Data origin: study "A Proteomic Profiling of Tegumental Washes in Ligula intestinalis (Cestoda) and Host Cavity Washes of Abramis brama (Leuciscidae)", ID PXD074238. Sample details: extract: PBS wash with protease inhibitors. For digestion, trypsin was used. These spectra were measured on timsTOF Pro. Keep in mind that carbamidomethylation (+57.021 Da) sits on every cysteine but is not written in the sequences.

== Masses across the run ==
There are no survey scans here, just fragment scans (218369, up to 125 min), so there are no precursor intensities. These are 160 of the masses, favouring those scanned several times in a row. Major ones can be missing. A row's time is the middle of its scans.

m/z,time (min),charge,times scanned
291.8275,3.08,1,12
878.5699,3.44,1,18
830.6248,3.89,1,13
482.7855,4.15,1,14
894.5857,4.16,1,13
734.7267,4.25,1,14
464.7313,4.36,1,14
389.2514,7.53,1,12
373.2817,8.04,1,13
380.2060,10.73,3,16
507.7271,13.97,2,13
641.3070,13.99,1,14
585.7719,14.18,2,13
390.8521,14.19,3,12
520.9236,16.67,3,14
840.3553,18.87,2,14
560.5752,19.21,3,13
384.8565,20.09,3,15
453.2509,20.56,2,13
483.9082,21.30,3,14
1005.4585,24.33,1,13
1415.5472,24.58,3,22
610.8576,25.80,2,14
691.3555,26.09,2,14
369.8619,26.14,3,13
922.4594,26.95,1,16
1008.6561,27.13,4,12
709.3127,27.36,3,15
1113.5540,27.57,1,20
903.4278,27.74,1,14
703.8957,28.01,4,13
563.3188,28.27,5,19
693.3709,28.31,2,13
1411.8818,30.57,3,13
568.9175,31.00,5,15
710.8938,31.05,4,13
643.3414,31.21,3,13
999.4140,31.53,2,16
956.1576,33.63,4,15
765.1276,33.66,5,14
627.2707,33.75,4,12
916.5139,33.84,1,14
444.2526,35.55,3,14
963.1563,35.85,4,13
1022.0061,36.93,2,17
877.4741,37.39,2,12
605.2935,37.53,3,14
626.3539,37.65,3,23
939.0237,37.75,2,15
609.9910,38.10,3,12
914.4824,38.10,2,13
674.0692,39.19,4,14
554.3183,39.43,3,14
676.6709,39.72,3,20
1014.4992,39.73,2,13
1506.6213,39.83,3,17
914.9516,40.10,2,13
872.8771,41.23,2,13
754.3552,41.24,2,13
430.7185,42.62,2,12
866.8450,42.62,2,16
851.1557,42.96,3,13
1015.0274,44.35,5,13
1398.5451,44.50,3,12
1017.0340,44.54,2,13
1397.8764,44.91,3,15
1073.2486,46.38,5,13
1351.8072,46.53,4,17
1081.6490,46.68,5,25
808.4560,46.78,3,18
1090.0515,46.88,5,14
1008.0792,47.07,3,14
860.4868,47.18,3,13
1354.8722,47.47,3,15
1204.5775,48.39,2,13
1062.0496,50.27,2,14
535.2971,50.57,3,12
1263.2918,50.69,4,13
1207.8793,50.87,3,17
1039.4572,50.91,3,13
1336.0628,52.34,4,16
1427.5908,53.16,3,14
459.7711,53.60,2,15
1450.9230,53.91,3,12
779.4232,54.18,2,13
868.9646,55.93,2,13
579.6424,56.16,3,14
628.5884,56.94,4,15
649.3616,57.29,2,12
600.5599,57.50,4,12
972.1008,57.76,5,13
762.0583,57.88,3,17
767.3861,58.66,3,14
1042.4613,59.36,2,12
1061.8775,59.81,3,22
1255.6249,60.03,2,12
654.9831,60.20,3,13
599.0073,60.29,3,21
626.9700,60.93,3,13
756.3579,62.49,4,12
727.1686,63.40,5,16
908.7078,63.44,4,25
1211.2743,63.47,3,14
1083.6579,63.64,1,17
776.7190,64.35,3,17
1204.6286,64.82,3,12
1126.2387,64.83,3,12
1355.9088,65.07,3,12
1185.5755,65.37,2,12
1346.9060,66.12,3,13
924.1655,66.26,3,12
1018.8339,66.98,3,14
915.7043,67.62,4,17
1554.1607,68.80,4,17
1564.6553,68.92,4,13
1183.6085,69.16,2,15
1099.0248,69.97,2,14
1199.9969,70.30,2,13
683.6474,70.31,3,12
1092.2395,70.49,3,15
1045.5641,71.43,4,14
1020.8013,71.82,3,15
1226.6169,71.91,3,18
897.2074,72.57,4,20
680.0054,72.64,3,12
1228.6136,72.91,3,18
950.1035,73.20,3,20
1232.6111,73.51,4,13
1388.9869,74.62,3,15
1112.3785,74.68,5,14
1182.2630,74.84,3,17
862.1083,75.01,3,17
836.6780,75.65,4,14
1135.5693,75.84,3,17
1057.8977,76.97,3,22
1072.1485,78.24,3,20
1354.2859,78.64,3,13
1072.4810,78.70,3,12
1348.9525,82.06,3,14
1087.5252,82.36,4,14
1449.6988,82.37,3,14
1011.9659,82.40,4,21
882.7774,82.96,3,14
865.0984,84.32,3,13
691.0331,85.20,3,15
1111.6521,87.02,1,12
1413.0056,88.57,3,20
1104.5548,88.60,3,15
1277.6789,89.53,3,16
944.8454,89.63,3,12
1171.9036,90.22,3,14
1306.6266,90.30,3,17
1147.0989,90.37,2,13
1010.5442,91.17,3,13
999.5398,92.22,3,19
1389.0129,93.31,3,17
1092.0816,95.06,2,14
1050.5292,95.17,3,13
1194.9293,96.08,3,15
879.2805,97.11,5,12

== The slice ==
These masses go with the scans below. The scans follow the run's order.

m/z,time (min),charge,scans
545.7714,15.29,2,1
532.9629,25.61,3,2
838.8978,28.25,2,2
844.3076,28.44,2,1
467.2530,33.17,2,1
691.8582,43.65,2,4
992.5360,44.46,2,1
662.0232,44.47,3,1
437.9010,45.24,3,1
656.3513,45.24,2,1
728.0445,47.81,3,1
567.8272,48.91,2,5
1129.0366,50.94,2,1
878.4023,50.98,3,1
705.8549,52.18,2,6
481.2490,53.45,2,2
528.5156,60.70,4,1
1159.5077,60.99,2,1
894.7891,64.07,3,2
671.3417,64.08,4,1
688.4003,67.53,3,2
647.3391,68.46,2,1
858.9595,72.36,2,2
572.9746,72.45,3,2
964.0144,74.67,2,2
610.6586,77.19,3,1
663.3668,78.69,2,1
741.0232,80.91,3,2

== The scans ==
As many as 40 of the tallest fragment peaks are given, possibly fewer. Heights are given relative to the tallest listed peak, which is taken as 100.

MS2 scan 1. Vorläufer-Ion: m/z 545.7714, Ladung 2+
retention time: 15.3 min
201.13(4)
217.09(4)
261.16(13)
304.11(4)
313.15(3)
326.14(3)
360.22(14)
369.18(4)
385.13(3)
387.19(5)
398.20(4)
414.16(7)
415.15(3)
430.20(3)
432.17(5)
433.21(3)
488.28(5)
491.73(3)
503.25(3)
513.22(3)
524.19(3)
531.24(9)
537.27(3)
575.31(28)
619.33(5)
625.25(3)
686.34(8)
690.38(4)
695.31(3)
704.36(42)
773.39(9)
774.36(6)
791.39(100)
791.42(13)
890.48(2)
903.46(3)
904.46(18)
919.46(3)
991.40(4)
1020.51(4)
Matches:
- ADISESQVNK (confidence 99%)
Assigned peaks:
201.13(4) unassigned
217.09(4) unassigned
261.16(13) y2
304.11(4) internal-SES
313.15(3) unassigned
326.14(3) unassigned
360.22(14) y3
369.18(4) b4-H2O
385.13(3) unassigned
387.19(5) b4
398.20(4) unassigned
414.16(7) unassigned
415.15(3) unassigned
430.20(3) unassigned
432.17(5) unassigned
433.21(3) unassigned
488.28(5) y4
491.73(3) unassigned
503.25(3) unassigned
513.22(3) unassigned
524.19(3) unassigned
531.24(9) unassigned
537.27(3) unassigned
575.31(28) y5
619.33(5) unassigned
625.25(3) unassigned
686.34(8) y6-H2O
690.38(4) unassigned
695.31(3) unassigned
704.36(42) y6
773.39(9) y7-H2O
774.36(6) y7-NH3
791.39(100) y7
791.42(13) unassigned
890.48(2) unassigned
903.46(3) unassigned
904.46(18) y8
919.46(3) unassigned
991.40(4) unassigned
1020.51(4) unassigned

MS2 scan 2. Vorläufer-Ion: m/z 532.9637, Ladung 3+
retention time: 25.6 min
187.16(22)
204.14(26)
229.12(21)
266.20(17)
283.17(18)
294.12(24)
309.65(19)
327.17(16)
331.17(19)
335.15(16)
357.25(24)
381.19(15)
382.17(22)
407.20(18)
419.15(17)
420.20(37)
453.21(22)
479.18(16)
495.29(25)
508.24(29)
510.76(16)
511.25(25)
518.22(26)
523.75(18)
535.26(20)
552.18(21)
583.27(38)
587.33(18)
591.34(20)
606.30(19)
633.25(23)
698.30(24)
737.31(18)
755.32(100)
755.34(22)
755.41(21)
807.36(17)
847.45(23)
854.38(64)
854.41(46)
Matches: not identified

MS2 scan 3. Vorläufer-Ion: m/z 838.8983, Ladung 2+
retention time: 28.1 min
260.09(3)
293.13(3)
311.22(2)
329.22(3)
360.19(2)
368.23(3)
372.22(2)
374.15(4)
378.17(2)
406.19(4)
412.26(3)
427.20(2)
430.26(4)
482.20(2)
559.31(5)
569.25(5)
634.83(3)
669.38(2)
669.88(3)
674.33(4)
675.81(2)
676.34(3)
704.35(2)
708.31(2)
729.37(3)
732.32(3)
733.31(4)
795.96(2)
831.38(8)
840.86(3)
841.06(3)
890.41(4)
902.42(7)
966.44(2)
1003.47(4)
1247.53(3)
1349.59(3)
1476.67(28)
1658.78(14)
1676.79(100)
Matches:
- SLRSDDTAVYYCAR (confidence 90%)
Assigned peaks:
260.09(3) unassigned
293.13(3) unassigned
311.22(2) unassigned
329.22(3) unassigned
360.19(2) unassigned
368.23(3) unassigned
372.22(2) unassigned
374.15(4) unassigned
378.17(2) unassigned
406.19(4) y3
412.26(3) unassigned
427.20(2) unassigned
430.26(4) unassigned
482.20(2) unassigned
559.31(5) unassigned
569.25(5) y4
634.83(3) unassigned
669.38(2) unassigned
669.88(3) unassigned
674.33(4) unassigned
675.81(2) unassigned
676.34(3) unassigned
704.35(2) unassigned
708.31(2) unassigned
729.37(3) unassigned
732.32(3) y5
733.31(4) unassigned
795.96(2) unassigned
831.38(8) y6
840.86(3) unassigned
841.06(3) unassigned
890.41(4) unassigned
902.42(7) y7
966.44(2) unassigned
1003.47(4) y8
1247.53(3) unassigned
1349.59(3) unassigned
1476.67(28) y12
1658.78(14) unassigned
1676.79(100) unassigned

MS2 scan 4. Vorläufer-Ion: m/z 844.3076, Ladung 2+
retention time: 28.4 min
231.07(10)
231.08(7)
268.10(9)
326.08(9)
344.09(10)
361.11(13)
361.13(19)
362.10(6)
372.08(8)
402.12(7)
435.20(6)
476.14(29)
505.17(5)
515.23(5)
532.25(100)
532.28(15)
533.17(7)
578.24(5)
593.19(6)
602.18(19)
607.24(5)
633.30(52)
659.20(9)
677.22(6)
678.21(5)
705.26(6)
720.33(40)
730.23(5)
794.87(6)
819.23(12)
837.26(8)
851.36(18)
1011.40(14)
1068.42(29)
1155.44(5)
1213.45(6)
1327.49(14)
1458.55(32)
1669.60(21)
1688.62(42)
Matches:
- NDMDGSGCMSTPEMR (confidence 99%)
Assigned peaks:
231.07(10) unassigned
231.08(7) unassigned
268.10(9) unassigned
326.08(9) unassigned
344.09(10) b3-NH3
361.11(13) b3
361.13(19) unassigned
362.10(6) internal-DMD
372.08(8) unassigned
402.12(7) unassigned
435.20(6) y3
476.14(29) b4
505.17(5) a5
515.23(5) y4-NH3
532.25(100) y4
532.28(15) unassigned
533.17(7) b5
578.24(5) y10²⁺
593.19(6) unassigned
602.18(19) b6-H2O
607.24(5) unassigned
633.30(52) y5
659.20(9) b7-H2O
677.22(6) b7
678.21(5) unassigned
705.26(6) unassigned
720.33(40) y6
730.23(5) unassigned
794.87(6) unassigned
819.23(12) b8-H2O
837.26(8) b8
851.36(18) y7
1011.40(14) y8
1068.42(29) y9
1155.44(5) unassigned
1213.45(6) unassigned
1327.49(14) y12
1458.55(32) y13
1669.60(21) unassigned
1688.62(42) unassigned

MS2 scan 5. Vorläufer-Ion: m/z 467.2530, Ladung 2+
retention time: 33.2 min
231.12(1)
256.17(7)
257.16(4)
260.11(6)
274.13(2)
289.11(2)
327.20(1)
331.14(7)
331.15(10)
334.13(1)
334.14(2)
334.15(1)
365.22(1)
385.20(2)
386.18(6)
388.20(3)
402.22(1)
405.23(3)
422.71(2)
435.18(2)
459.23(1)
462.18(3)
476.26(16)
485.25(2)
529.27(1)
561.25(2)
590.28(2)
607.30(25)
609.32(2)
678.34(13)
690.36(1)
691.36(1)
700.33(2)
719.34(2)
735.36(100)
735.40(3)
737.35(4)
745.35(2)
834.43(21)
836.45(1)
Matches:
- VVGAMAMVR (confidence 99%)
Assigned peaks:
231.12(1) unassigned
256.17(7) b3
257.16(4) y2-NH3
260.11(6) unassigned
274.13(2) unassigned
289.11(2) unassigned
327.20(1) b4
331.14(7) internal-GAMA
331.15(10) unassigned
334.13(1) internal-MAM
334.14(2) unassigned
334.15(1) unassigned
365.22(1) unassigned
385.20(2) unassigned
386.18(6) unassigned
388.20(3) y3-NH3
402.22(1) unassigned
405.23(3) y3
422.71(2) unassigned
435.18(2) unassigned
459.23(1) unassigned
462.18(3) unassigned
476.26(16) y4
485.25(2) unassigned
529.27(1) b6
561.25(2) unassigned
590.28(2) y5-NH3
607.30(25) y5
609.32(2) unassigned
678.34(13) y6
690.36(1) unassigned
691.36(1) unassigned
700.33(2) unassigned
719.34(2) unassigned
735.36(100) y7
735.40(3) unassigned
737.35(4) unassigned
745.35(2) unassigned
834.43(21) y8
836.45(1) unassigned

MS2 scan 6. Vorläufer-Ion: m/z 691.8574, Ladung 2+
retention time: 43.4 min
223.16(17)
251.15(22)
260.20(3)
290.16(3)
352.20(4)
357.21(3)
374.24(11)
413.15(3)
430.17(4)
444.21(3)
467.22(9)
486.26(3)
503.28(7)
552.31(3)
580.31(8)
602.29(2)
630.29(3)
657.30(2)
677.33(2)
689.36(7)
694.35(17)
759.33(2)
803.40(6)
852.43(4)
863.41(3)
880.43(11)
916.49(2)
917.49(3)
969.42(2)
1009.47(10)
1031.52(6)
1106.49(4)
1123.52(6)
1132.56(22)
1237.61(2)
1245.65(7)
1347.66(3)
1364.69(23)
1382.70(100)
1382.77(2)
Matches:
- HLTDLNWENLK (confidence 99%)
Assigned peaks:
223.16(17) a2
251.15(22) b2
260.20(3) y2
290.16(3) unassigned
352.20(4) b3
357.21(3) y3-NH3
374.24(11) y3
413.15(3) unassigned
430.17(4) internal-NWE
444.21(3) internal-TDLN
467.22(9) b4
486.26(3) y4-NH3
503.28(7) y4
552.31(3) a5
580.31(8) b5
602.29(2) unassigned
630.29(3) unassigned
657.30(2) unassigned
677.33(2) b6-NH3
689.36(7) y5
694.35(17) b6
759.33(2) unassigned
803.40(6) y6
852.43(4) a7
863.41(3) b7-NH3
880.43(11) b7
916.49(2) y7
917.49(3) unassigned
969.42(2) unassigned
1009.47(10) b8
1031.52(6) y8
1106.49(4) b9-NH3
1123.52(6) b9
1132.56(22) y9
1237.61(2) unassigned
1245.65(7) y10
1347.66(3) unassigned
1364.69(23) unassigned
1382.70(100) precursor
1382.77(2) unassigned

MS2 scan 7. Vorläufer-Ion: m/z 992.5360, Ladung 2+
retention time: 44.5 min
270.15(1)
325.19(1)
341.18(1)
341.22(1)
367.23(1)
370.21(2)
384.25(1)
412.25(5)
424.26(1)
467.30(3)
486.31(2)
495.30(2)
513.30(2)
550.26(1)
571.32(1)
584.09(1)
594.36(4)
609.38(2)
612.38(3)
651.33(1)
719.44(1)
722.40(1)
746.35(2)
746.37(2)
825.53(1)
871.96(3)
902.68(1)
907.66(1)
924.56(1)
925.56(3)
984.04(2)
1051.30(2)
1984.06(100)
Matches:
- AGIAVTVAGLAGKEPVQCSR (confidence 90%)
Assigned peaks:
270.15(1) unassigned
325.19(1) unassigned
341.18(1) unassigned
341.22(1) unassigned
367.23(1) unassigned
370.21(2) unassigned
384.25(1) unassigned
412.25(5) b5
424.26(1) unassigned
467.30(3) unassigned
486.31(2) unassigned
495.30(2) b6-H2O
513.30(2) b6
550.26(1) unassigned
571.32(1) unassigned
584.09(1) unassigned
594.36(4) b7-H2O
609.38(2) unassigned
612.38(3) b7
651.33(1) y12²⁺
719.44(1) unassigned
722.40(1) unassigned
746.35(2) unassigned
746.37(2) y6
825.53(1) unassigned
871.96(3) y17²⁺
902.68(1) unassigned
907.66(1) unassigned
924.56(1) b11
925.56(3) unassigned
984.04(2) unassigned
1051.30(2) unassigned
1984.06(100) precursor

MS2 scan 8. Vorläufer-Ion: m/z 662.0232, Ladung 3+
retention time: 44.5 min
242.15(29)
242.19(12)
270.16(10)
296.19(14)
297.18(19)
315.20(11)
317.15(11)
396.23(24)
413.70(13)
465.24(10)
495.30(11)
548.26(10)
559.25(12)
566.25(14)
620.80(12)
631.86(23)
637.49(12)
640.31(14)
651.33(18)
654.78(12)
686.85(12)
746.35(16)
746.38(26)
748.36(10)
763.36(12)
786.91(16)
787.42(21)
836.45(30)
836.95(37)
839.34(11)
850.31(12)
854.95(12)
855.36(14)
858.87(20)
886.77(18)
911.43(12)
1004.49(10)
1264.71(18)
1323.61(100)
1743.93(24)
Matches:
- AGIAVTVAGLAGKEPVQCSR (confidence 90%)
Assigned peaks:
242.15(29) b3
242.19(12) unassigned
270.16(10) unassigned
296.19(14) unassigned
297.18(19) unassigned
315.20(11) unassigned
317.15(11) unassigned
396.23(24) unassigned
413.70(13) unassigned
465.24(10) unassigned
495.30(11) b6-H2O
548.26(10) unassigned
559.25(12) unassigned
566.25(14) unassigned
620.80(12) unassigned
631.86(23) unassigned
637.49(12) unassigned
640.31(14) unassigned
651.33(18) y12²⁺
654.78(12) unassigned
686.85(12) y13²⁺
746.35(16) y6
746.38(26) unassigned
748.36(10) unassigned
763.36(12) unassigned
786.91(16) y15²⁺
787.42(21) unassigned
836.45(30) y16²⁺
836.95(37) y16²⁺ 13C
839.34(11) unassigned
850.31(12) unassigned
854.95(12) unassigned
855.36(14) unassigned
858.87(20) unassigned
886.77(18) unassigned
911.43(12) unassigned
1004.49(10) unassigned
1264.71(18) unassigned
1323.61(100) unassigned
1743.93(24) unassigned

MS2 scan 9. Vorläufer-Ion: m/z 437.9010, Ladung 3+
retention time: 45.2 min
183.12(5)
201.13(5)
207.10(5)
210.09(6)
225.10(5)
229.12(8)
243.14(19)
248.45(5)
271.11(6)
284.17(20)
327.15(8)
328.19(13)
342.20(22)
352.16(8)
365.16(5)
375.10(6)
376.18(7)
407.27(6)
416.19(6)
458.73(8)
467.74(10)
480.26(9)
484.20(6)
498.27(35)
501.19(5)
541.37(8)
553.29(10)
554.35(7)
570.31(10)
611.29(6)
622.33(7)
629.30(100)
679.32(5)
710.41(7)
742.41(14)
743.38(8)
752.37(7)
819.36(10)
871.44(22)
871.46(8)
Matches:
- IEVVEIMVDHK (confidence 99%)
Assigned peaks:
183.12(5) unassigned
201.13(5) unassigned
207.10(5) unassigned
210.09(6) unassigned
225.10(5) unassigned
229.12(8) unassigned
243.14(19) b2
248.45(5) unassigned
271.11(6) unassigned
284.17(20) y2
327.15(8) unassigned
328.19(13) internal-EVV
342.20(22) b3
352.16(8) unassigned
365.16(5) unassigned
375.10(6) unassigned
376.18(7) unassigned
407.27(6) unassigned
416.19(6) unassigned
458.73(8) unassigned
467.74(10) unassigned
480.26(9) y4-H2O
484.20(6) unassigned
498.27(35) y4
501.19(5) unassigned
541.37(8) unassigned
553.29(10) unassigned
554.35(7) unassigned
570.31(10) b5
611.29(6) y5-H2O
622.33(7) unassigned
629.30(100) y5
679.32(5) unassigned
710.41(7) unassigned
742.41(14) y6
743.38(8) unassigned
752.37(7) unassigned
819.36(10) unassigned
871.44(22) y7
871.46(8) unassigned

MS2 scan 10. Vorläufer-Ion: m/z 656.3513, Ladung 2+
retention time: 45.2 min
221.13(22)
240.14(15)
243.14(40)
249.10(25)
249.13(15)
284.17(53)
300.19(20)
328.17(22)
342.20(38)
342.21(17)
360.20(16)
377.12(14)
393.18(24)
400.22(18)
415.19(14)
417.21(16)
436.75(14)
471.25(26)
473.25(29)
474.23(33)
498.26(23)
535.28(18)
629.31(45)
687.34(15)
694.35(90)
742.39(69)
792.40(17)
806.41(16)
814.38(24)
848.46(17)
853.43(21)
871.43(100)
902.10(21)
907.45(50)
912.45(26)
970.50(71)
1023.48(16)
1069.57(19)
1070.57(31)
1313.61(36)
Same neutral mass as scan 9, at another charge and at about the same time. Recurring here: that scan's b3, y2, y4, y5, y6 and y7.
Matches:
- IEVVEIMVDHK (confidence 99%)
Assigned peaks:
221.13(22) unassigned
240.14(15) unassigned
243.14(40) unassigned
249.10(25) unassigned
249.13(15) unassigned
284.17(53) y2
300.19(20) unassigned
328.17(22) unassigned
342.20(38) b3
342.21(17) unassigned
360.20(16) unassigned
377.12(14) unassigned
393.18(24) unassigned
400.22(18) unassigned
415.19(14) unassigned
417.21(16) unassigned
436.75(14) unassigned
471.25(26) unassigned
473.25(29) unassigned
474.23(33) unassigned
498.26(23) y4
535.28(18) y9²⁺
629.31(45) y5
687.34(15) unassigned
694.35(90) unassigned
742.39(69) y6
792.40(17) unassigned
806.41(16) unassigned
814.38(24) unassigned
848.46(17) unassigned
853.43(21) unassigned
871.43(100) y7
902.10(21) unassigned
907.45(50) unassigned
912.45(26) unassigned
970.50(71) y8
1023.48(16) unassigned
1069.57(19) y9
1070.57(31) unassigned
1313.61(36) unassigned

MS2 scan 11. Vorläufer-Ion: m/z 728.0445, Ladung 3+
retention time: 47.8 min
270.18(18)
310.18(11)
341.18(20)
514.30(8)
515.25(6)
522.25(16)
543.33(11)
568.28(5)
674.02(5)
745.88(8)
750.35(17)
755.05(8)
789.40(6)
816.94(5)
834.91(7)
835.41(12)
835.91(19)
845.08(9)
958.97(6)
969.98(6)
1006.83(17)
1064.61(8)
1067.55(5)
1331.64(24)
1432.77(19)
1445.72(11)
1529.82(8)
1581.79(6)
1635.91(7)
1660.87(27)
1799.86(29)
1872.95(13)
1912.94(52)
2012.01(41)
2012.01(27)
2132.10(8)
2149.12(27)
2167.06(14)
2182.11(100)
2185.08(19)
Matches:
- AVVLMSHLGRPDGVPMPDKY (confidence 99%)
Assigned peaks:
270.18(18) b3
310.18(11) y2
341.18(20) internal-PDK
514.30(8) b5
515.25(6) unassigned
522.25(16) y4
543.33(11) unassigned
568.28(5) unassigned
674.02(5) unassigned
745.88(8) unassigned
750.35(17) y6
755.05(8) unassigned
789.40(6) unassigned
816.94(5) unassigned
834.91(7) y15²⁺
835.41(12) y15²⁺ 13C
835.91(19) y15²⁺ 13C2
845.08(9) unassigned
958.97(6) unassigned
969.98(6) unassigned
1006.83(17) unassigned
1064.61(8) b10
1067.55(5) unassigned
1331.64(24) y12
1432.77(19) b14
1445.72(11) unassigned
1529.82(8) b15
1581.79(6) y14
1635.91(7) unassigned
1660.87(27) b16
1799.86(29) y16
1872.95(13) b18
1912.94(52) y17
2012.01(41) y18
2012.01(27) unassigned
2132.10(8) unassigned
2149.12(27) unassigned
2167.06(14) unassigned
2182.11(100) precursor
2185.08(19) unassigned

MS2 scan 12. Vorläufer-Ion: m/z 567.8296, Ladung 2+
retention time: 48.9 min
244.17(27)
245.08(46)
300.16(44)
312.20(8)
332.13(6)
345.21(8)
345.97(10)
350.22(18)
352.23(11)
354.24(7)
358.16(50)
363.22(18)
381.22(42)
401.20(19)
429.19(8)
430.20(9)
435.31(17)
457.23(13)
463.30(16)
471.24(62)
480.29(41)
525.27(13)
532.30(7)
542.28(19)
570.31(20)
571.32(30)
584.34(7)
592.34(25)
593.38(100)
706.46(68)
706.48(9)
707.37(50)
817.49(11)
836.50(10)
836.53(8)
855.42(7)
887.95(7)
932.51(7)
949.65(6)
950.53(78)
Matches:
- AIDEIIVHPK (confidence 99%)
Assigned peaks:
244.17(27) unassigned
245.08(46) unassigned
300.16(44) b3
312.20(8) unassigned
332.13(6) unassigned
345.21(8) unassigned
345.97(10) unassigned
350.22(18) internal-IVH
352.23(11) unassigned
354.24(7) unassigned
358.16(50) internal-IDE
363.22(18) y3-H2O
381.22(42) y3
401.20(19) a4
429.19(8) b4
430.20(9) unassigned
435.31(17) unassigned
457.23(13) unassigned
463.30(16) internal-IIVH
471.24(62) internal-IDEI
480.29(41) y4
525.27(13) unassigned
532.30(7) unassigned
542.28(19) b5
570.31(20) unassigned
571.32(30) unassigned
584.34(7) unassigned
592.34(25) unassigned
593.38(100) y5
706.46(68) y6
706.48(9) unassigned
707.37(50) unassigned
817.49(11) y7-H2O
836.50(10) unassigned
836.53(8) unassigned
855.42(7) unassigned
887.95(7) unassigned
932.51(7) y8-H2O
949.65(6) unassigned
950.53(78) y8

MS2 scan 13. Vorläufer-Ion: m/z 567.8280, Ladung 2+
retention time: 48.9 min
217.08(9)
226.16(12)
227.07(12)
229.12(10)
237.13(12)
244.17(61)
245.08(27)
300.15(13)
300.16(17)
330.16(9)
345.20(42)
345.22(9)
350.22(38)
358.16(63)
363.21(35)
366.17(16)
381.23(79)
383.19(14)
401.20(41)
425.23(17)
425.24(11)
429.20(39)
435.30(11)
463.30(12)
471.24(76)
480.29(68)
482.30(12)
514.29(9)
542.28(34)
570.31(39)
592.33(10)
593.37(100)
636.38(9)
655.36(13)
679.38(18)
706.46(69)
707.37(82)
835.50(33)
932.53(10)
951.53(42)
The same precursor as scan 12 and at about the same time. Shared peaks include that scan's b3, b4, b5, y3, y4, y5 and y6.
Matches:
- AIDEIIVHPK (confidence 99%)
Assigned peaks:
217.08(9) unassigned
226.16(12) y2-H2O
227.07(12) unassigned
229.12(10) unassigned
237.13(12) internal-VH
244.17(61) y2
245.08(27) unassigned
300.15(13) b3
300.16(17) unassigned
330.16(9) unassigned
345.20(42) unassigned
345.22(9) y6-NH3²⁺
350.22(38) internal-IVH
358.16(63) internal-IDE
363.21(35) y3-H2O
366.17(16) unassigned
381.23(79) y3
383.19(14) unassigned
401.20(41) a4
425.23(17) unassigned
425.24(11) unassigned
429.20(39) b4
435.30(11) unassigned
463.30(12) internal-IIVH
471.24(76) internal-IDEI
480.29(68) y4
482.30(12) unassigned
514.29(9) unassigned
542.28(34) b5
570.31(39) unassigned
592.33(10) unassigned
593.37(100) y5
636.38(9) unassigned
655.36(13) b6
679.38(18) unassigned
706.46(69) y6
707.37(82) unassigned
835.50(33) y7
932.53(10) y8-H2O
951.53(42) unassigned

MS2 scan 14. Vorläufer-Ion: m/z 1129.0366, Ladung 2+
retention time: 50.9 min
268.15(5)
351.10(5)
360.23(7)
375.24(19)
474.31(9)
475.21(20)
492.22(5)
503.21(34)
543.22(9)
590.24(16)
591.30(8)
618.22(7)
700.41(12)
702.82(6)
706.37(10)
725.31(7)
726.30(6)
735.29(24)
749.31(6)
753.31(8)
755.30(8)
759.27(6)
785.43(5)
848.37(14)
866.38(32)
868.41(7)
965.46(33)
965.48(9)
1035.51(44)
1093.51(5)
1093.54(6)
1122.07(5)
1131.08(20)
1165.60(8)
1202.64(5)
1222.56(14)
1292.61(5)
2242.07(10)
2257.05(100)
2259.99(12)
Matches:
- DGSSGVSYIVQEPGDYEVSIK[Formyl] (confidence 40%)
- none of these (confidence 60%)
Assigned peaks:
268.15(5) unassigned
351.10(5) unassigned
360.23(7) unassigned
375.24(19) unassigned
474.31(9) unassigned
475.21(20) a6
492.22(5) unassigned
503.21(34) b6
543.22(9) unassigned
590.24(16) b7
591.30(8) unassigned
618.22(7) unassigned
700.41(12) unassigned
702.82(6) unassigned
706.37(10) unassigned
725.31(7) a8
726.30(6) unassigned
735.29(24) b8-H2O
749.31(6) unassigned
753.31(8) b8
755.30(8) unassigned
759.27(6) unassigned
785.43(5) unassigned
848.37(14) b9-H2O
866.38(32) b9
868.41(7) unassigned
965.46(33) b10
965.48(9) unassigned
1035.51(44) y9
1093.51(5) b11
1093.54(6) unassigned
1122.07(5) unassigned
1131.08(20) unassigned
1165.60(8) unassigned
1202.64(5) unassigned
1222.56(14) b12
1292.61(5) y11
2242.07(10) unassigned
2257.05(100) precursor
2259.99(12) unassigned

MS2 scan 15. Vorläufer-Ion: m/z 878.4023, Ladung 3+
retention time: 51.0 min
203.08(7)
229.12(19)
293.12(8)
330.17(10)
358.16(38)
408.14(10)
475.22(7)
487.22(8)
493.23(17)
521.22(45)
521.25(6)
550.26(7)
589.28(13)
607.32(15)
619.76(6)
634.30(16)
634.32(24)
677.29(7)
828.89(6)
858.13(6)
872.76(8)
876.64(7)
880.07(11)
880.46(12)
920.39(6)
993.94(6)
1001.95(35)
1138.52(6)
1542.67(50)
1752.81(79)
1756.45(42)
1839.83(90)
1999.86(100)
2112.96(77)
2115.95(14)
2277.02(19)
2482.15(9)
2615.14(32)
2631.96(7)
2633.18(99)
Matches:
- LDEYLCSPLPDEIDHNSMEEVK (confidence 90%)
Assigned peaks:
203.08(7) unassigned
229.12(19) b2
293.12(8) unassigned
330.17(10) a3
358.16(38) b3
408.14(10) internal-DEY
475.22(7) unassigned
487.22(8) y8²⁺
493.23(17) a4
521.22(45) b4
521.25(6) unassigned
550.26(7) unassigned
589.28(13) unassigned
607.32(15) unassigned
619.76(6) unassigned
634.30(16) b5
634.32(24) unassigned
677.29(7) unassigned
828.89(6) unassigned
858.13(6) unassigned
872.76(8) unassigned
876.64(7) unassigned
880.07(11) unassigned
880.46(12) unassigned
920.39(6) unassigned
993.94(6) unassigned
1001.95(35) unassigned
1138.52(6) y19²⁺
1542.67(50) y13
1752.81(79) y15
1756.45(42) unassigned
1839.83(90) y16
1999.86(100) y17
2112.96(77) y18
2115.95(14) unassigned
2277.02(19) unassigned
2482.15(9) unassigned
2615.14(32) unassigned
2631.96(7) unassigned
2633.18(99) precursor

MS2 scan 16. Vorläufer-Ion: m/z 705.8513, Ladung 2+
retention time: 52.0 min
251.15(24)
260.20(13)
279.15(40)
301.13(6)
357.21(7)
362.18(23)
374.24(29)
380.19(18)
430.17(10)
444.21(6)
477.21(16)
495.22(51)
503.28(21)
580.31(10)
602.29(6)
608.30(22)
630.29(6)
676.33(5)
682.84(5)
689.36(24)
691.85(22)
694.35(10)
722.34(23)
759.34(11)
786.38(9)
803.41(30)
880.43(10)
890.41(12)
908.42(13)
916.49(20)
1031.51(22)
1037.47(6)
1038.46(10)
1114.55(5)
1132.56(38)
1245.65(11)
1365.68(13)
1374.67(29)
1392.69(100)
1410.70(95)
Relative to scan 6, the neutral mass is about 27.99 Da heavier. Recurring here: that scan's y3, y4, y5, y6, y7, y8, y9 and y10. Moved by the same mass: scan 6's b2 to 279.15, b3 to 380.19, b4 to 495.22, b5 to 608.30, b6 to 722.34.
Matches:
- [Formyl]-HLTDLNWENLK (confidence 90%)
Assigned peaks:
251.15(24) a2
260.20(13) y2
279.15(40) b2
301.13(6) internal-NW
357.21(7) y3-NH3
362.18(23) b3-H2O
374.24(29) y3
380.19(18) b3
430.17(10) internal-NWE
444.21(6) internal-TDLN
477.21(16) b4-H2O
495.22(51) b4
503.28(21) y4
580.31(10) a5
602.29(6) unassigned
608.30(22) b5
630.29(6) unassigned
676.33(5) unassigned
682.84(5) unassigned
689.36(24) y5
691.85(22) unassigned
694.35(10) a6
722.34(23) b6
759.34(11) unassigned
786.38(9) y6-NH3
803.41(30) y6
880.43(10) a7
890.41(12) b7-H2O
908.42(13) b7
916.49(20) y7
1031.51(22) y8
1037.47(6) b8
1038.46(10) unassigned
1114.55(5) y9-H2O
1132.56(38) y9
1245.65(11) y10
1365.68(13) unassigned
1374.67(29) unassigned
1392.69(100) unassigned
1410.70(95) precursor

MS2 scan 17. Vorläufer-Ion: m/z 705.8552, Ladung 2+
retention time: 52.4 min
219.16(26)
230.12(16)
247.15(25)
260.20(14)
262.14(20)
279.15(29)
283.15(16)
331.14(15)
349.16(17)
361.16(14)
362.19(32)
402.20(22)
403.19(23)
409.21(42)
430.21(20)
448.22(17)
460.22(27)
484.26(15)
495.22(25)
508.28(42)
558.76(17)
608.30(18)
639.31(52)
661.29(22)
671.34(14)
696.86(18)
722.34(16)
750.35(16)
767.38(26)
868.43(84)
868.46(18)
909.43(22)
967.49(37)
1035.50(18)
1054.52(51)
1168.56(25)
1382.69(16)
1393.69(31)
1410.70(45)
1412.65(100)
Matches:
- [Formyl]-HLTDLNWENLK (confidence 45%)
- none of these (confidence 55%)
Assigned peaks:
219.16(26) unassigned
230.12(16) unassigned
247.15(25) unassigned
260.20(14) y2
262.14(20) unassigned
279.15(29) b2
283.15(16) unassigned
331.14(15) unassigned
349.16(17) unassigned
361.16(14) unassigned
362.19(32) b3-H2O
402.20(22) y6²⁺
403.19(23) unassigned
409.21(42) unassigned
430.21(20) unassigned
448.22(17) unassigned
460.22(27) unassigned
484.26(15) unassigned
495.22(25) b4
508.28(42) unassigned
558.76(17) unassigned
608.30(18) b5
639.31(52) unassigned
661.29(22) unassigned
671.34(14) y5-H2O
696.86(18) precursor-H2O²⁺
722.34(16) b6
750.35(16) unassigned
767.38(26) unassigned
868.43(84) unassigned
868.46(18) unassigned
909.43(22) unassigned
967.49(37) unassigned
1035.50(18) unassigned
1054.52(51) unassigned
1168.56(25) unassigned
1382.69(16) unassigned
1393.69(31) unassigned
1410.70(45) precursor
1412.65(100) unassigned

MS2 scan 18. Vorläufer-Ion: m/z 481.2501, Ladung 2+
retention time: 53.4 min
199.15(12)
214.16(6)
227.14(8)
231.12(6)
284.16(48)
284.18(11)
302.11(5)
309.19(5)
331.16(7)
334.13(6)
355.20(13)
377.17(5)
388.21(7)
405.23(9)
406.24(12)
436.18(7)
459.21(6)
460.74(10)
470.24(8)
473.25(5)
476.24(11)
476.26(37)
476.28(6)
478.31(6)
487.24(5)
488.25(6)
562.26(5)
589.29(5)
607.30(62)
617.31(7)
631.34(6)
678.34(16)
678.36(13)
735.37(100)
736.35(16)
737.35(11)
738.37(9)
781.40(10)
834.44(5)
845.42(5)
Against scan 5, the neutral mass is about 27.99 Da heavier. Shared peaks include that scan's y3, y4, y5, y6, y7 and y8. Moved by the same mass: scan 5's b3 to 284.16, b4 to 355.20.
Matches:
- [Formyl]-VVGAMAMVR (confidence 90%)
Assigned peaks:
199.15(12) unassigned
214.16(6) unassigned
227.14(8) b2
231.12(6) internal-MV
284.16(48) b3
284.18(11) unassigned
302.11(5) unassigned
309.19(5) unassigned
331.16(7) y6-NH3²⁺
334.13(6) internal-MAM
355.20(13) b4
377.17(5) unassigned
388.21(7) y3-NH3
405.23(9) y3
406.24(12) unassigned
436.18(7) unassigned
459.21(6) unassigned
460.74(10) unassigned
470.24(8) unassigned
473.25(5) unassigned
476.24(11) unassigned
476.26(37) y4
476.28(6) unassigned
478.31(6) unassigned
487.24(5) unassigned
488.25(6) unassigned
562.26(5) unassigned
589.29(5) unassigned
607.30(62) y5
617.31(7) unassigned
631.34(6) unassigned
678.34(16) y6
678.36(13) unassigned
735.37(100) y7
736.35(16) unassigned
737.35(11) unassigned
738.37(9) unassigned
781.40(10) unassigned
834.44(5) y8
845.42(5) unassigned

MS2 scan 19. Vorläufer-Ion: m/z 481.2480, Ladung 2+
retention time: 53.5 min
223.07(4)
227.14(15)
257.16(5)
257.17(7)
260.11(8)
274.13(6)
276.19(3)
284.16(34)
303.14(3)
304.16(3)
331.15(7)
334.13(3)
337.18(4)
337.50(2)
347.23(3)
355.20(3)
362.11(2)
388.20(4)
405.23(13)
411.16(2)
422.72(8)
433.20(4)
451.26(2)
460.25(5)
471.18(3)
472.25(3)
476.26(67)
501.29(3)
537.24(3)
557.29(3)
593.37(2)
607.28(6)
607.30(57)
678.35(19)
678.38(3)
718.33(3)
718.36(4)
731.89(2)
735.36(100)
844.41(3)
Same precursor as scan 18 and at about the same time. Recurring here: that scan's b2, b3, b4, y3, y4, y5, y6 and y7.
Matches:
- [Formyl]-VVGAMAMVR (confidence 85%)
- none of these (confidence 15%)
Assigned peaks:
223.07(4) unassigned
227.14(15) b2
257.16(5) y2-NH3
257.17(7) unassigned
260.11(8) internal-GAM
274.13(6) unassigned
276.19(3) unassigned
284.16(34) b3
303.14(3) unassigned
304.16(3) y5²⁺
331.15(7) unassigned
334.13(3) internal-MAM
337.18(4) b4-H2O
337.50(2) unassigned
347.23(3) unassigned
355.20(3) b4
362.11(2) unassigned
388.20(4) y3-NH3
405.23(13) y3
411.16(2) unassigned
422.72(8) unassigned
433.20(4) internal-MAMV
451.26(2) unassigned
460.25(5) unassigned
471.18(3) unassigned
472.25(3) precursor-H2O²⁺
476.26(67) y4
501.29(3) unassigned
537.24(3) unassigned
557.29(3) unassigned
593.37(2) unassigned
607.28(6) unassigned
607.30(57) y5
678.35(19) y6
678.38(3) unassigned
718.33(3) y7-NH3
718.36(4) unassigned
731.89(2) unassigned
735.36(100) y7
844.41(3) unassigned

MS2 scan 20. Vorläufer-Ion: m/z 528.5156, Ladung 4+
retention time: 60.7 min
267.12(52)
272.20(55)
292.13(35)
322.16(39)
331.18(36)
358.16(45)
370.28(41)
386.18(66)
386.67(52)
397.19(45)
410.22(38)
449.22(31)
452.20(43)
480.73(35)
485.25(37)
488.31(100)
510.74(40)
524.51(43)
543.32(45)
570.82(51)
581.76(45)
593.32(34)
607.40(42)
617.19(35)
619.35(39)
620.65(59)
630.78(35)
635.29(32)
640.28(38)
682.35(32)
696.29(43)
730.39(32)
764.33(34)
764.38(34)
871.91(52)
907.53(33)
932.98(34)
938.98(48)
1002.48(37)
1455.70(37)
Matches: unidentified

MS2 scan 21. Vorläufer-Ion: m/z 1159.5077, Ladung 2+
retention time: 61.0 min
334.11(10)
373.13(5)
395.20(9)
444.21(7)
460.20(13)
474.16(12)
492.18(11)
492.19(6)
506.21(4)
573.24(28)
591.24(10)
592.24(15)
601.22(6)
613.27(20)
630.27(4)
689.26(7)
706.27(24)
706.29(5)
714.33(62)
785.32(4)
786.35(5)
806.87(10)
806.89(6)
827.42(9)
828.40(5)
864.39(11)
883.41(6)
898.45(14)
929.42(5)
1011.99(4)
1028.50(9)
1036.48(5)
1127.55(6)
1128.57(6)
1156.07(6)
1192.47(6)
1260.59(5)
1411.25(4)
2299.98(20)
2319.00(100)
Matches:
- DMSGTVDPQEMNQAISSMGYR with an M+1 precursor (confidence 80%)
- none of these (confidence 20%)
Assigned peaks:
334.11(10) b3
373.13(5) unassigned
395.20(9) y3
444.21(7) unassigned
460.20(13) unassigned
474.16(12) b5-H2O
492.18(11) b5
492.19(6) unassigned
506.21(4) unassigned
573.24(28) b6-H2O
591.24(10) b6
592.24(15) b6 13C
601.22(6) unassigned
613.27(20) y5
630.27(4) unassigned
689.26(7) unassigned
706.27(24) b7
706.29(5) unassigned
714.33(62) unassigned
785.32(4) b8-H2O
786.35(5) unassigned
806.87(10) unassigned
806.89(6) unassigned
827.42(9) unassigned
828.40(5) unassigned
864.39(11) unassigned
883.41(6) unassigned
898.45(14) unassigned
929.42(5) unassigned
1011.99(4) unassigned
1028.50(9) unassigned
1036.48(5) unassigned
1127.55(6) unassigned
1128.57(6) unassigned
1156.07(6) unassigned
1192.47(6) unassigned
1260.59(5) unassigned
1411.25(4) unassigned
2299.98(20) unassigned
2319.00(100) unassigned

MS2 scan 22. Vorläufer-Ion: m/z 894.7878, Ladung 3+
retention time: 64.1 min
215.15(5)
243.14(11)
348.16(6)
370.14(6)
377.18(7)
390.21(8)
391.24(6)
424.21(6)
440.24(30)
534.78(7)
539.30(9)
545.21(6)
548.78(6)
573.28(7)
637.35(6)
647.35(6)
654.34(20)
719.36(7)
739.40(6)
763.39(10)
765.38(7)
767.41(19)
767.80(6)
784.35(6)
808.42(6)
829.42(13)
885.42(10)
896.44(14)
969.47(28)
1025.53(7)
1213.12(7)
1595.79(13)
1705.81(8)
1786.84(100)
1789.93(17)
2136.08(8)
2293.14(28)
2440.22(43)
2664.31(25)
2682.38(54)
Matches:
- ELFASLNLHPYDLTVDSLDVHAGR (confidence 90%)
Assigned peaks:
215.15(5) unassigned
243.14(11) b2
348.16(6) unassigned
370.14(6) unassigned
377.18(7) unassigned
390.21(8) b3
391.24(6) unassigned
424.21(6) unassigned
440.24(30) y4
534.78(7) y10²⁺
539.30(9) y5
545.21(6) unassigned
548.78(6) unassigned
573.28(7) unassigned
637.35(6) unassigned
647.35(6) unassigned
654.34(20) y6
719.36(7) unassigned
739.40(6) unassigned
763.39(10) unassigned
765.38(7) unassigned
767.41(19) y7
767.80(6) unassigned
784.35(6) unassigned
808.42(6) unassigned
829.42(13) y15²⁺
885.42(10) unassigned
896.44(14) unassigned
969.47(28) y9
1025.53(7) b9
1213.12(7) unassigned
1595.79(13) unassigned
1705.81(8) unassigned
1786.84(100) unassigned
1789.93(17) unassigned
2136.08(8) unassigned
2293.14(28) y21
2440.22(43) y22
2664.31(25) unassigned
2682.38(54) unassigned

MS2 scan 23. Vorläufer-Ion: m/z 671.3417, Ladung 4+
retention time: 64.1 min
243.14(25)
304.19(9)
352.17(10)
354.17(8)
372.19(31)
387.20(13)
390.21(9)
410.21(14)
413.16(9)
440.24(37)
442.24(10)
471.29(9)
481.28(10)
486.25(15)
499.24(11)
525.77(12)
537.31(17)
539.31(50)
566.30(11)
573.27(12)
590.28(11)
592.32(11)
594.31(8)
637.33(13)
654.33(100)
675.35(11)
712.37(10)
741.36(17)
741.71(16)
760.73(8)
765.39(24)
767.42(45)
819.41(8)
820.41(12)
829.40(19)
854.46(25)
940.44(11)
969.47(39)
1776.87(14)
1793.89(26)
Same neutral mass as scan 22, at another charge and at about the same time. Recurring here: scan 22's b2, b3, y4, y5, y6, y7, y9 and y15²⁺.
Matches:
- ELFASLNLHPYDLTVDSLDVHAGR (confidence 90%)
Assigned peaks:
243.14(25) b2
304.19(9) unassigned
352.17(10) unassigned
354.17(8) unassigned
372.19(31) b3-H2O
387.20(13) unassigned
390.21(9) b3
410.21(14) unassigned
413.16(9) unassigned
440.24(37) y4
442.24(10) unassigned
471.29(9) unassigned
481.28(10) unassigned
486.25(15) unassigned
499.24(11) unassigned
525.77(12) y10-H2O²⁺
537.31(17) unassigned
539.31(50) y5
566.30(11) unassigned
573.27(12) unassigned
590.28(11) unassigned
592.32(11) unassigned
594.31(8) unassigned
637.33(13) unassigned
654.33(100) y6
675.35(11) unassigned
712.37(10) y19³⁺
741.36(17) unassigned
741.71(16) unassigned
760.73(8) unassigned
765.39(24) unassigned
767.42(45) y7
819.41(8) unassigned
820.41(12) y15-H2O²⁺
829.40(19) y15²⁺
854.46(25) y8
940.44(11) unassigned
969.47(39) y9
1776.87(14) y16-H2O
1793.89(26) unassigned

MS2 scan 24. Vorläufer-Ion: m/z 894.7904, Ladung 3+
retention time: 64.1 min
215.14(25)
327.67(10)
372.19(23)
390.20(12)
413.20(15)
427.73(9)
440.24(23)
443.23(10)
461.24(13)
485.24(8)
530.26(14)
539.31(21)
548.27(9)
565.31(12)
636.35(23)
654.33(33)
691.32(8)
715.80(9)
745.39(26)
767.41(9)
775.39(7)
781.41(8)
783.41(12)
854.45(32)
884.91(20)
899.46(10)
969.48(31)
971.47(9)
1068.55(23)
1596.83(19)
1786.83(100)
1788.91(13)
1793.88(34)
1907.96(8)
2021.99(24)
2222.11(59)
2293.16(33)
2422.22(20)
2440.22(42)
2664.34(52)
Same precursor as scan 22 and at about the same time. Shared peaks include that scan's b3, y4, y5, y6, y7, y9, y21 and y22.
Matches:
- ELFASLNLHPYDLTVDSLDVHAGR (confidence 99%)
Assigned peaks:
215.14(25) a2
327.67(10) y6²⁺
372.19(23) b3-H2O
390.20(12) b3
413.20(15) unassigned
427.73(9) y8²⁺
440.24(23) y4
443.23(10) b4-H2O
461.24(13) b4
485.24(8) y9²⁺
530.26(14) b5-H2O
539.31(21) y5
548.27(9) b5
565.31(12) unassigned
636.35(23) unassigned
654.33(33) y6
691.32(8) unassigned
715.80(9) unassigned
745.39(26) unassigned
767.41(9) y7
775.39(7) b7
781.41(8) unassigned
783.41(12) unassigned
854.45(32) y8
884.91(20) unassigned
899.46(10) unassigned
969.48(31) y9
971.47(9) unassigned
1068.55(23) y10
1596.83(19) b14-H2O
1786.83(100) unassigned
1788.91(13) unassigned
1793.88(34) unassigned
1907.96(8) y17
2021.99(24) y18
2222.11(59) y20
2293.16(33) y21
2422.22(20) y22-H2O
2440.22(42) y22
2664.34(52) unassigned

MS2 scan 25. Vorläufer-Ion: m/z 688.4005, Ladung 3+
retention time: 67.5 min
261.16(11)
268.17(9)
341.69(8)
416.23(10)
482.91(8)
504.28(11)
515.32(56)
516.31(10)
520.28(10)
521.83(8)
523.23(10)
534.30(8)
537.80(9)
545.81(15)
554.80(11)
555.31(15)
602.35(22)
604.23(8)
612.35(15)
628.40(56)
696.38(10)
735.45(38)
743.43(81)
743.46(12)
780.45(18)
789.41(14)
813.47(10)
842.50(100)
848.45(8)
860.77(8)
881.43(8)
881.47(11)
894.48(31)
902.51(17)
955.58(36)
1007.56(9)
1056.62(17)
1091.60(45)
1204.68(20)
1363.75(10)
Matches:
- IFSPHVVNLTLVDLPGITK (confidence 99%)
Assigned peaks:
261.16(11) b2
268.17(9) unassigned
341.69(8) unassigned
416.23(10) unassigned
482.91(8) unassigned
504.28(11) b9²⁺
515.32(56) y5
516.31(10) unassigned
520.28(10) unassigned
521.83(8) unassigned
523.23(10) unassigned
534.30(8) unassigned
537.80(9) unassigned
545.81(15) b10-H2O²⁺
554.80(11) b10²⁺
555.31(15) unassigned
602.35(22) b11-H2O²⁺
604.23(8) unassigned
612.35(15) unassigned
628.40(56) y6
696.38(10) unassigned
735.45(38) unassigned
743.43(81) y7
743.46(12) unassigned
780.45(18) b7
789.41(14) unassigned
813.47(10) unassigned
842.50(100) y8
848.45(8) unassigned
860.77(8) unassigned
881.43(8) unassigned
881.47(11) unassigned
894.48(31) b8
902.51(17) unassigned
955.58(36) y9
1007.56(9) b9
1056.62(17) y10
1091.60(45) b10-NH3
1204.68(20) b11-NH3
1363.75(10) unassigned

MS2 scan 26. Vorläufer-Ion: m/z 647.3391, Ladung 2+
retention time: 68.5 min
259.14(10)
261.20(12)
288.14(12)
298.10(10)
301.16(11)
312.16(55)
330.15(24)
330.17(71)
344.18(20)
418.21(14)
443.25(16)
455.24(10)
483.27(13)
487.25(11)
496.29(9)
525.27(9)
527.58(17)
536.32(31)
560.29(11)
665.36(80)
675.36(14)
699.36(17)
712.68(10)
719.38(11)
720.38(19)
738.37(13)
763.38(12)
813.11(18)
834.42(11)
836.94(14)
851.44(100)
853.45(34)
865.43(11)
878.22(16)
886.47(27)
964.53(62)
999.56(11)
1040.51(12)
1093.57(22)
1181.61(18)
Matches:
- LSEIWETLFR (confidence 99%)
Assigned peaks:
259.14(10) unassigned
261.20(12) unassigned
288.14(12) unassigned
298.10(10) unassigned
301.16(11) unassigned
312.16(55) b3-H2O
330.15(24) unassigned
330.17(71) b3
344.18(20) unassigned
418.21(14) unassigned
443.25(16) b4
455.24(10) unassigned
483.27(13) unassigned
487.25(11) unassigned
496.29(9) unassigned
525.27(9) unassigned
527.58(17) unassigned
536.32(31) y4
560.29(11) unassigned
665.36(80) y5
675.36(14) unassigned
699.36(17) unassigned
712.68(10) unassigned
719.38(11) unassigned
720.38(19) unassigned
738.37(13) unassigned
763.38(12) unassigned
813.11(18) unassigned
834.42(11) y6-NH3
836.94(14) unassigned
851.44(100) y6
853.45(34) unassigned
865.43(11) unassigned
878.22(16) unassigned
886.47(27) unassigned
964.53(62) y7
999.56(11) unassigned
1040.51(12) unassigned
1093.57(22) y8
1181.61(18) unassigned

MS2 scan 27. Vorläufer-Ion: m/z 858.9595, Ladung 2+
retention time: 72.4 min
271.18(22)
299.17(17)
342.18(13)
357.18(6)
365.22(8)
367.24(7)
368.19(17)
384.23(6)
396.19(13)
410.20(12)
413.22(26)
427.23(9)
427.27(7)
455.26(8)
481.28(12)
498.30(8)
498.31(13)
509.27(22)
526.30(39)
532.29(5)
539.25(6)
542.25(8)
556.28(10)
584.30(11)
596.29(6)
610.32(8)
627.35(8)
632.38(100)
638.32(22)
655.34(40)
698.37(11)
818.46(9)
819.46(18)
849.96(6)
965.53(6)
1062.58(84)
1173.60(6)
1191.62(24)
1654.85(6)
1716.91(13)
Matches: unassigned

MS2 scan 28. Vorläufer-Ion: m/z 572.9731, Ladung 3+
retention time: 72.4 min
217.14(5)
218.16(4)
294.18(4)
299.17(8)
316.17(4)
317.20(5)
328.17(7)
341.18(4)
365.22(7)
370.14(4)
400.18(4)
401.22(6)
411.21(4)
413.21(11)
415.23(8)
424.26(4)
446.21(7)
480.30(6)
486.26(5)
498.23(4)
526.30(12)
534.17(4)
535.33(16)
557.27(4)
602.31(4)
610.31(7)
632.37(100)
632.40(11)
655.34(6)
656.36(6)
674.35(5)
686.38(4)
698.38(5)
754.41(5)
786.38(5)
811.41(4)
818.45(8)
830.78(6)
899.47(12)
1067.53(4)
Matches:
- AAGVNVE[Methyl]PFWPGLFAK (confidence 25%)
- none of these (confidence 75%)
Assigned peaks:
217.14(5) unassigned
218.16(4) unassigned
294.18(4) unassigned
299.17(8) b4
316.17(4) unassigned
317.20(5) unassigned
328.17(7) unassigned
341.18(4) unassigned
365.22(7) y3
370.14(4) unassigned
400.18(4) unassigned
401.22(6) y7-NH3²⁺
411.21(4) unassigned
413.21(11) b5
415.23(8) internal-PGLF
424.26(4) unassigned
446.21(7) unassigned
480.30(6) unassigned
486.26(5) unassigned
498.23(4) unassigned
526.30(12) unassigned
534.17(4) unassigned
535.33(16) y5
557.27(4) unassigned
602.31(4) unassigned
610.31(7) unassigned
632.37(100) y6
632.40(11) unassigned
655.34(6) b7
656.36(6) unassigned
674.35(5) unassigned
686.38(4) unassigned
698.38(5) unassigned
754.41(5) unassigned
786.38(5) unassigned
811.41(4) unassigned
818.45(8) y7
830.78(6) unassigned
899.47(12) b9
1067.53(4) b10-H2O

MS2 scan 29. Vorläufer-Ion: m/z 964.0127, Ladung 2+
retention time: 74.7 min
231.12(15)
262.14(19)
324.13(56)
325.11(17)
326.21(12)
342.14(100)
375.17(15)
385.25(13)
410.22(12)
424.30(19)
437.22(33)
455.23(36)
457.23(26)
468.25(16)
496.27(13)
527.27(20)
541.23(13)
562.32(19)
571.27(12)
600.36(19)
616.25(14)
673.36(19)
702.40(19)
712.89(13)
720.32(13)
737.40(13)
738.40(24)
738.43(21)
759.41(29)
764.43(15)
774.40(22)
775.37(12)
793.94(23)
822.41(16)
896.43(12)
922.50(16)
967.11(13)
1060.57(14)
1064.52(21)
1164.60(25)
Matches:
- [Formyl]-ANQLPLVIEFTEQTAPK (confidence 40%)
- none of these (confidence 60%)
Assigned peaks:
231.12(15) unassigned
262.14(19) unassigned
324.13(56) b3-H2O
325.11(17) unassigned
326.21(12) unassigned
342.14(100) b3
375.17(15) unassigned
385.25(13) unassigned
410.22(12) unassigned
424.30(19) unassigned
437.22(33) b4-H2O
455.23(36) b4
457.23(26) unassigned
468.25(16) unassigned
496.27(13) unassigned
527.27(20) y5-NH3
541.23(13) unassigned
562.32(19) unassigned
571.27(12) unassigned
600.36(19) unassigned
616.25(14) unassigned
673.36(19) y6
702.40(19) unassigned
712.89(13) unassigned
720.32(13) unassigned
737.40(13) unassigned
738.40(24) unassigned
738.43(21) unassigned
759.41(29) unassigned
764.43(15) b7
774.40(22) y7
775.37(12) unassigned
793.94(23) unassigned
822.41(16) unassigned
896.43(12) unassigned
922.50(16) unassigned
967.11(13) unassigned
1060.57(14) unassigned
1064.52(21) unassigned
1164.60(25) unassigned

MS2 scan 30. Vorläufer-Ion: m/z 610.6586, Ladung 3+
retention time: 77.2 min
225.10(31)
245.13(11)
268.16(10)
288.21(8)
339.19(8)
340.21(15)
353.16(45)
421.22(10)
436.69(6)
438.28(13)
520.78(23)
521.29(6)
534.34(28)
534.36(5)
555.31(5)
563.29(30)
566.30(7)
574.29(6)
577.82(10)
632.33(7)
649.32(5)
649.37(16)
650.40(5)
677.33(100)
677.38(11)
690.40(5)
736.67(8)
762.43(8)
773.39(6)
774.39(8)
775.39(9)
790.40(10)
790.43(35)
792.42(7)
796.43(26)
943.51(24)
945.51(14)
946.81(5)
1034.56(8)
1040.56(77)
Matches:
- SHQPINIPFFDVFLR (confidence 99%)
Assigned peaks:
225.10(31) b2
245.13(11) internal-PF
268.16(10) unassigned
288.21(8) unassigned
339.19(8) unassigned
340.21(15) unassigned
353.16(45) b3
421.22(10) unassigned
436.69(6) unassigned
438.28(13) unassigned
520.78(23) y8²⁺
521.29(6) unassigned
534.34(28) y4
534.36(5) unassigned
555.31(5) unassigned
563.29(30) b5
566.30(7) unassigned
574.29(6) unassigned
577.82(10) unassigned
632.33(7) y5-NH3
649.32(5) unassigned
649.37(16) y5
650.40(5) unassigned
677.33(100) b6
677.38(11) unassigned
690.40(5) unassigned
736.67(8) unassigned
762.43(8) a7
773.39(6) b7-NH3
774.39(8) unassigned
775.39(9) unassigned
790.40(10) unassigned
790.43(35) b7
792.42(7) unassigned
796.43(26) y6
943.51(24) y7
945.51(14) unassigned
946.81(5) unassigned
1034.56(8) b9
1040.56(77) y8

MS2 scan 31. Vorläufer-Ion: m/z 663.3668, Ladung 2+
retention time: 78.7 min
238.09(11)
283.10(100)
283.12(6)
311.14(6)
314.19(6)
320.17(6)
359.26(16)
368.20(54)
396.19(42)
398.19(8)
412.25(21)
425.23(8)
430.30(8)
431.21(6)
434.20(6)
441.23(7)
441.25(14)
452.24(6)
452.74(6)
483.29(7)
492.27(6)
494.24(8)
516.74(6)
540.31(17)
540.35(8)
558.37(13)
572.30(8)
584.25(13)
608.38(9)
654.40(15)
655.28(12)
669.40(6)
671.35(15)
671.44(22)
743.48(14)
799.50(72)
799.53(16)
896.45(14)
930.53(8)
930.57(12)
Matches:
- [Gln->pyro-Glu]-QGNLMGALQAVLK (confidence 99%)
Assigned peaks:
238.09(11) unassigned
283.10(100) b3
283.12(6) unassigned
311.14(6) unassigned
314.19(6) unassigned
320.17(6) unassigned
359.26(16) y3
368.20(54) a4
396.19(42) b4
398.19(8) unassigned
412.25(21) unassigned
425.23(8) unassigned
430.30(8) y4
431.21(6) unassigned
434.20(6) unassigned
441.23(7) unassigned
441.25(14) unassigned
452.24(6) unassigned
452.74(6) unassigned
483.29(7) unassigned
492.27(6) unassigned
494.24(8) unassigned
516.74(6) unassigned
540.31(17) unassigned
540.35(8) unassigned
558.37(13) y5
572.30(8) unassigned
584.25(13) b6
608.38(9) unassigned
654.40(15) unassigned
655.28(12) b7
669.40(6) unassigned
671.35(15) unassigned
671.44(22) y6
743.48(14) unassigned
799.50(72) y8
799.53(16) unassigned
896.45(14) unassigned
930.53(8) y9
930.57(12) unassigned

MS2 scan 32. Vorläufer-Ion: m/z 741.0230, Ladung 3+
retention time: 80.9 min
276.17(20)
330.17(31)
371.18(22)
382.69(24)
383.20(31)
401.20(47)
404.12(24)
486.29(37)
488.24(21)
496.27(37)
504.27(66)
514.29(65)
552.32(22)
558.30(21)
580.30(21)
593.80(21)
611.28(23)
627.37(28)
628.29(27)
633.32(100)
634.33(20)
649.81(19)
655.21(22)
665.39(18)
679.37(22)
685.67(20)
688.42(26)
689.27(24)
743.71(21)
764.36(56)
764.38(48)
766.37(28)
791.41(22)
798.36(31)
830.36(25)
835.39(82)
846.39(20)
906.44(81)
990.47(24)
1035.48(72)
Matches:
- LASEILMQNWEAAMEDLTR (confidence 99%)
Assigned peaks:
276.17(20) y2
330.17(31) internal-SEI
371.18(22) unassigned
382.69(24) y6²⁺
383.20(31) b4-H2O
401.20(47) b4
404.12(24) unassigned
486.29(37) a5
488.24(21) unassigned
496.27(37) b5-H2O
504.27(66) y4
514.29(65) b5
552.32(22) unassigned
558.30(21) unassigned
580.30(21) unassigned
593.80(21) unassigned
611.28(23) y10²⁺
627.37(28) b6
628.29(27) unassigned
633.32(100) y5
634.33(20) unassigned
649.81(19) unassigned
655.21(22) unassigned
665.39(18) unassigned
679.37(22) unassigned
685.67(20) unassigned
688.42(26) unassigned
689.27(24) unassigned
743.71(21) unassigned
764.36(56) y6
764.38(48) unassigned
766.37(28) unassigned
791.41(22) unassigned
798.36(31) unassigned
830.36(25) unassigned
835.39(82) y7
846.39(20) unassigned
906.44(81) y8
990.47(24) unassigned
1035.48(72) y9

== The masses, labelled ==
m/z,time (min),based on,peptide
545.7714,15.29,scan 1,ADISESQVNK
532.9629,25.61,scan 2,unknown
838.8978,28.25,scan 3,SLRSDDTAVYYCAR
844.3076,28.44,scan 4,NDMDGSGCMSTPEMR
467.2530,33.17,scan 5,VVGAMAMVR
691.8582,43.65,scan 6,HLTDLNWENLK
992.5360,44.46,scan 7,AGIAVTVAGLAGKEPVQCSR
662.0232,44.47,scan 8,AGIAVTVAGLAGKEPVQCSR
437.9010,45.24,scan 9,IEVVEIMVDHK
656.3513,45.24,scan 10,IEVVEIMVDHK
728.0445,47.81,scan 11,AVVLMSHLGRPDGVPMPDKY
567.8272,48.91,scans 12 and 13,AIDEIIVHPK
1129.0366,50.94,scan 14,DGSSGVSYIVQEPGDYEVSIK[Formyl] (only a guess)
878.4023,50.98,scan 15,LDEYLCSPLPDEIDHNSMEEVK
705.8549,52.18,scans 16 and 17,[Formyl]-HLTDLNWENLK
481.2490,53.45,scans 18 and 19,[Formyl]-VVGAMAMVR
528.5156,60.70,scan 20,unknown
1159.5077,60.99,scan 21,DMSGTVDPQEMNQAISSMGYR with an M+1 precursor (uncertain)
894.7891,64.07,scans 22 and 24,ELFASLNLHPYDLTVDSLDVHAGR
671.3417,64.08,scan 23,ELFASLNLHPYDLTVDSLDVHAGR
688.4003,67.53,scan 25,IFSPHVVNLTLVDLPGITK
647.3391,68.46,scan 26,LSEIWETLFR
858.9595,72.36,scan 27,unknown
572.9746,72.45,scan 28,AAGVNVE[Methyl]PFWPGLFAK (only a guess)
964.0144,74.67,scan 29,[Formyl]-ANQLPLVIEFTEQTAPK (only a guess)
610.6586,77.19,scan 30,SHQPINIPFFDVFLR
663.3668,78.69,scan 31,[Gln->pyro-Glu]-QGNLMGALQAVLK
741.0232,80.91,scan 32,LASEILMQNWEAAMEDLTR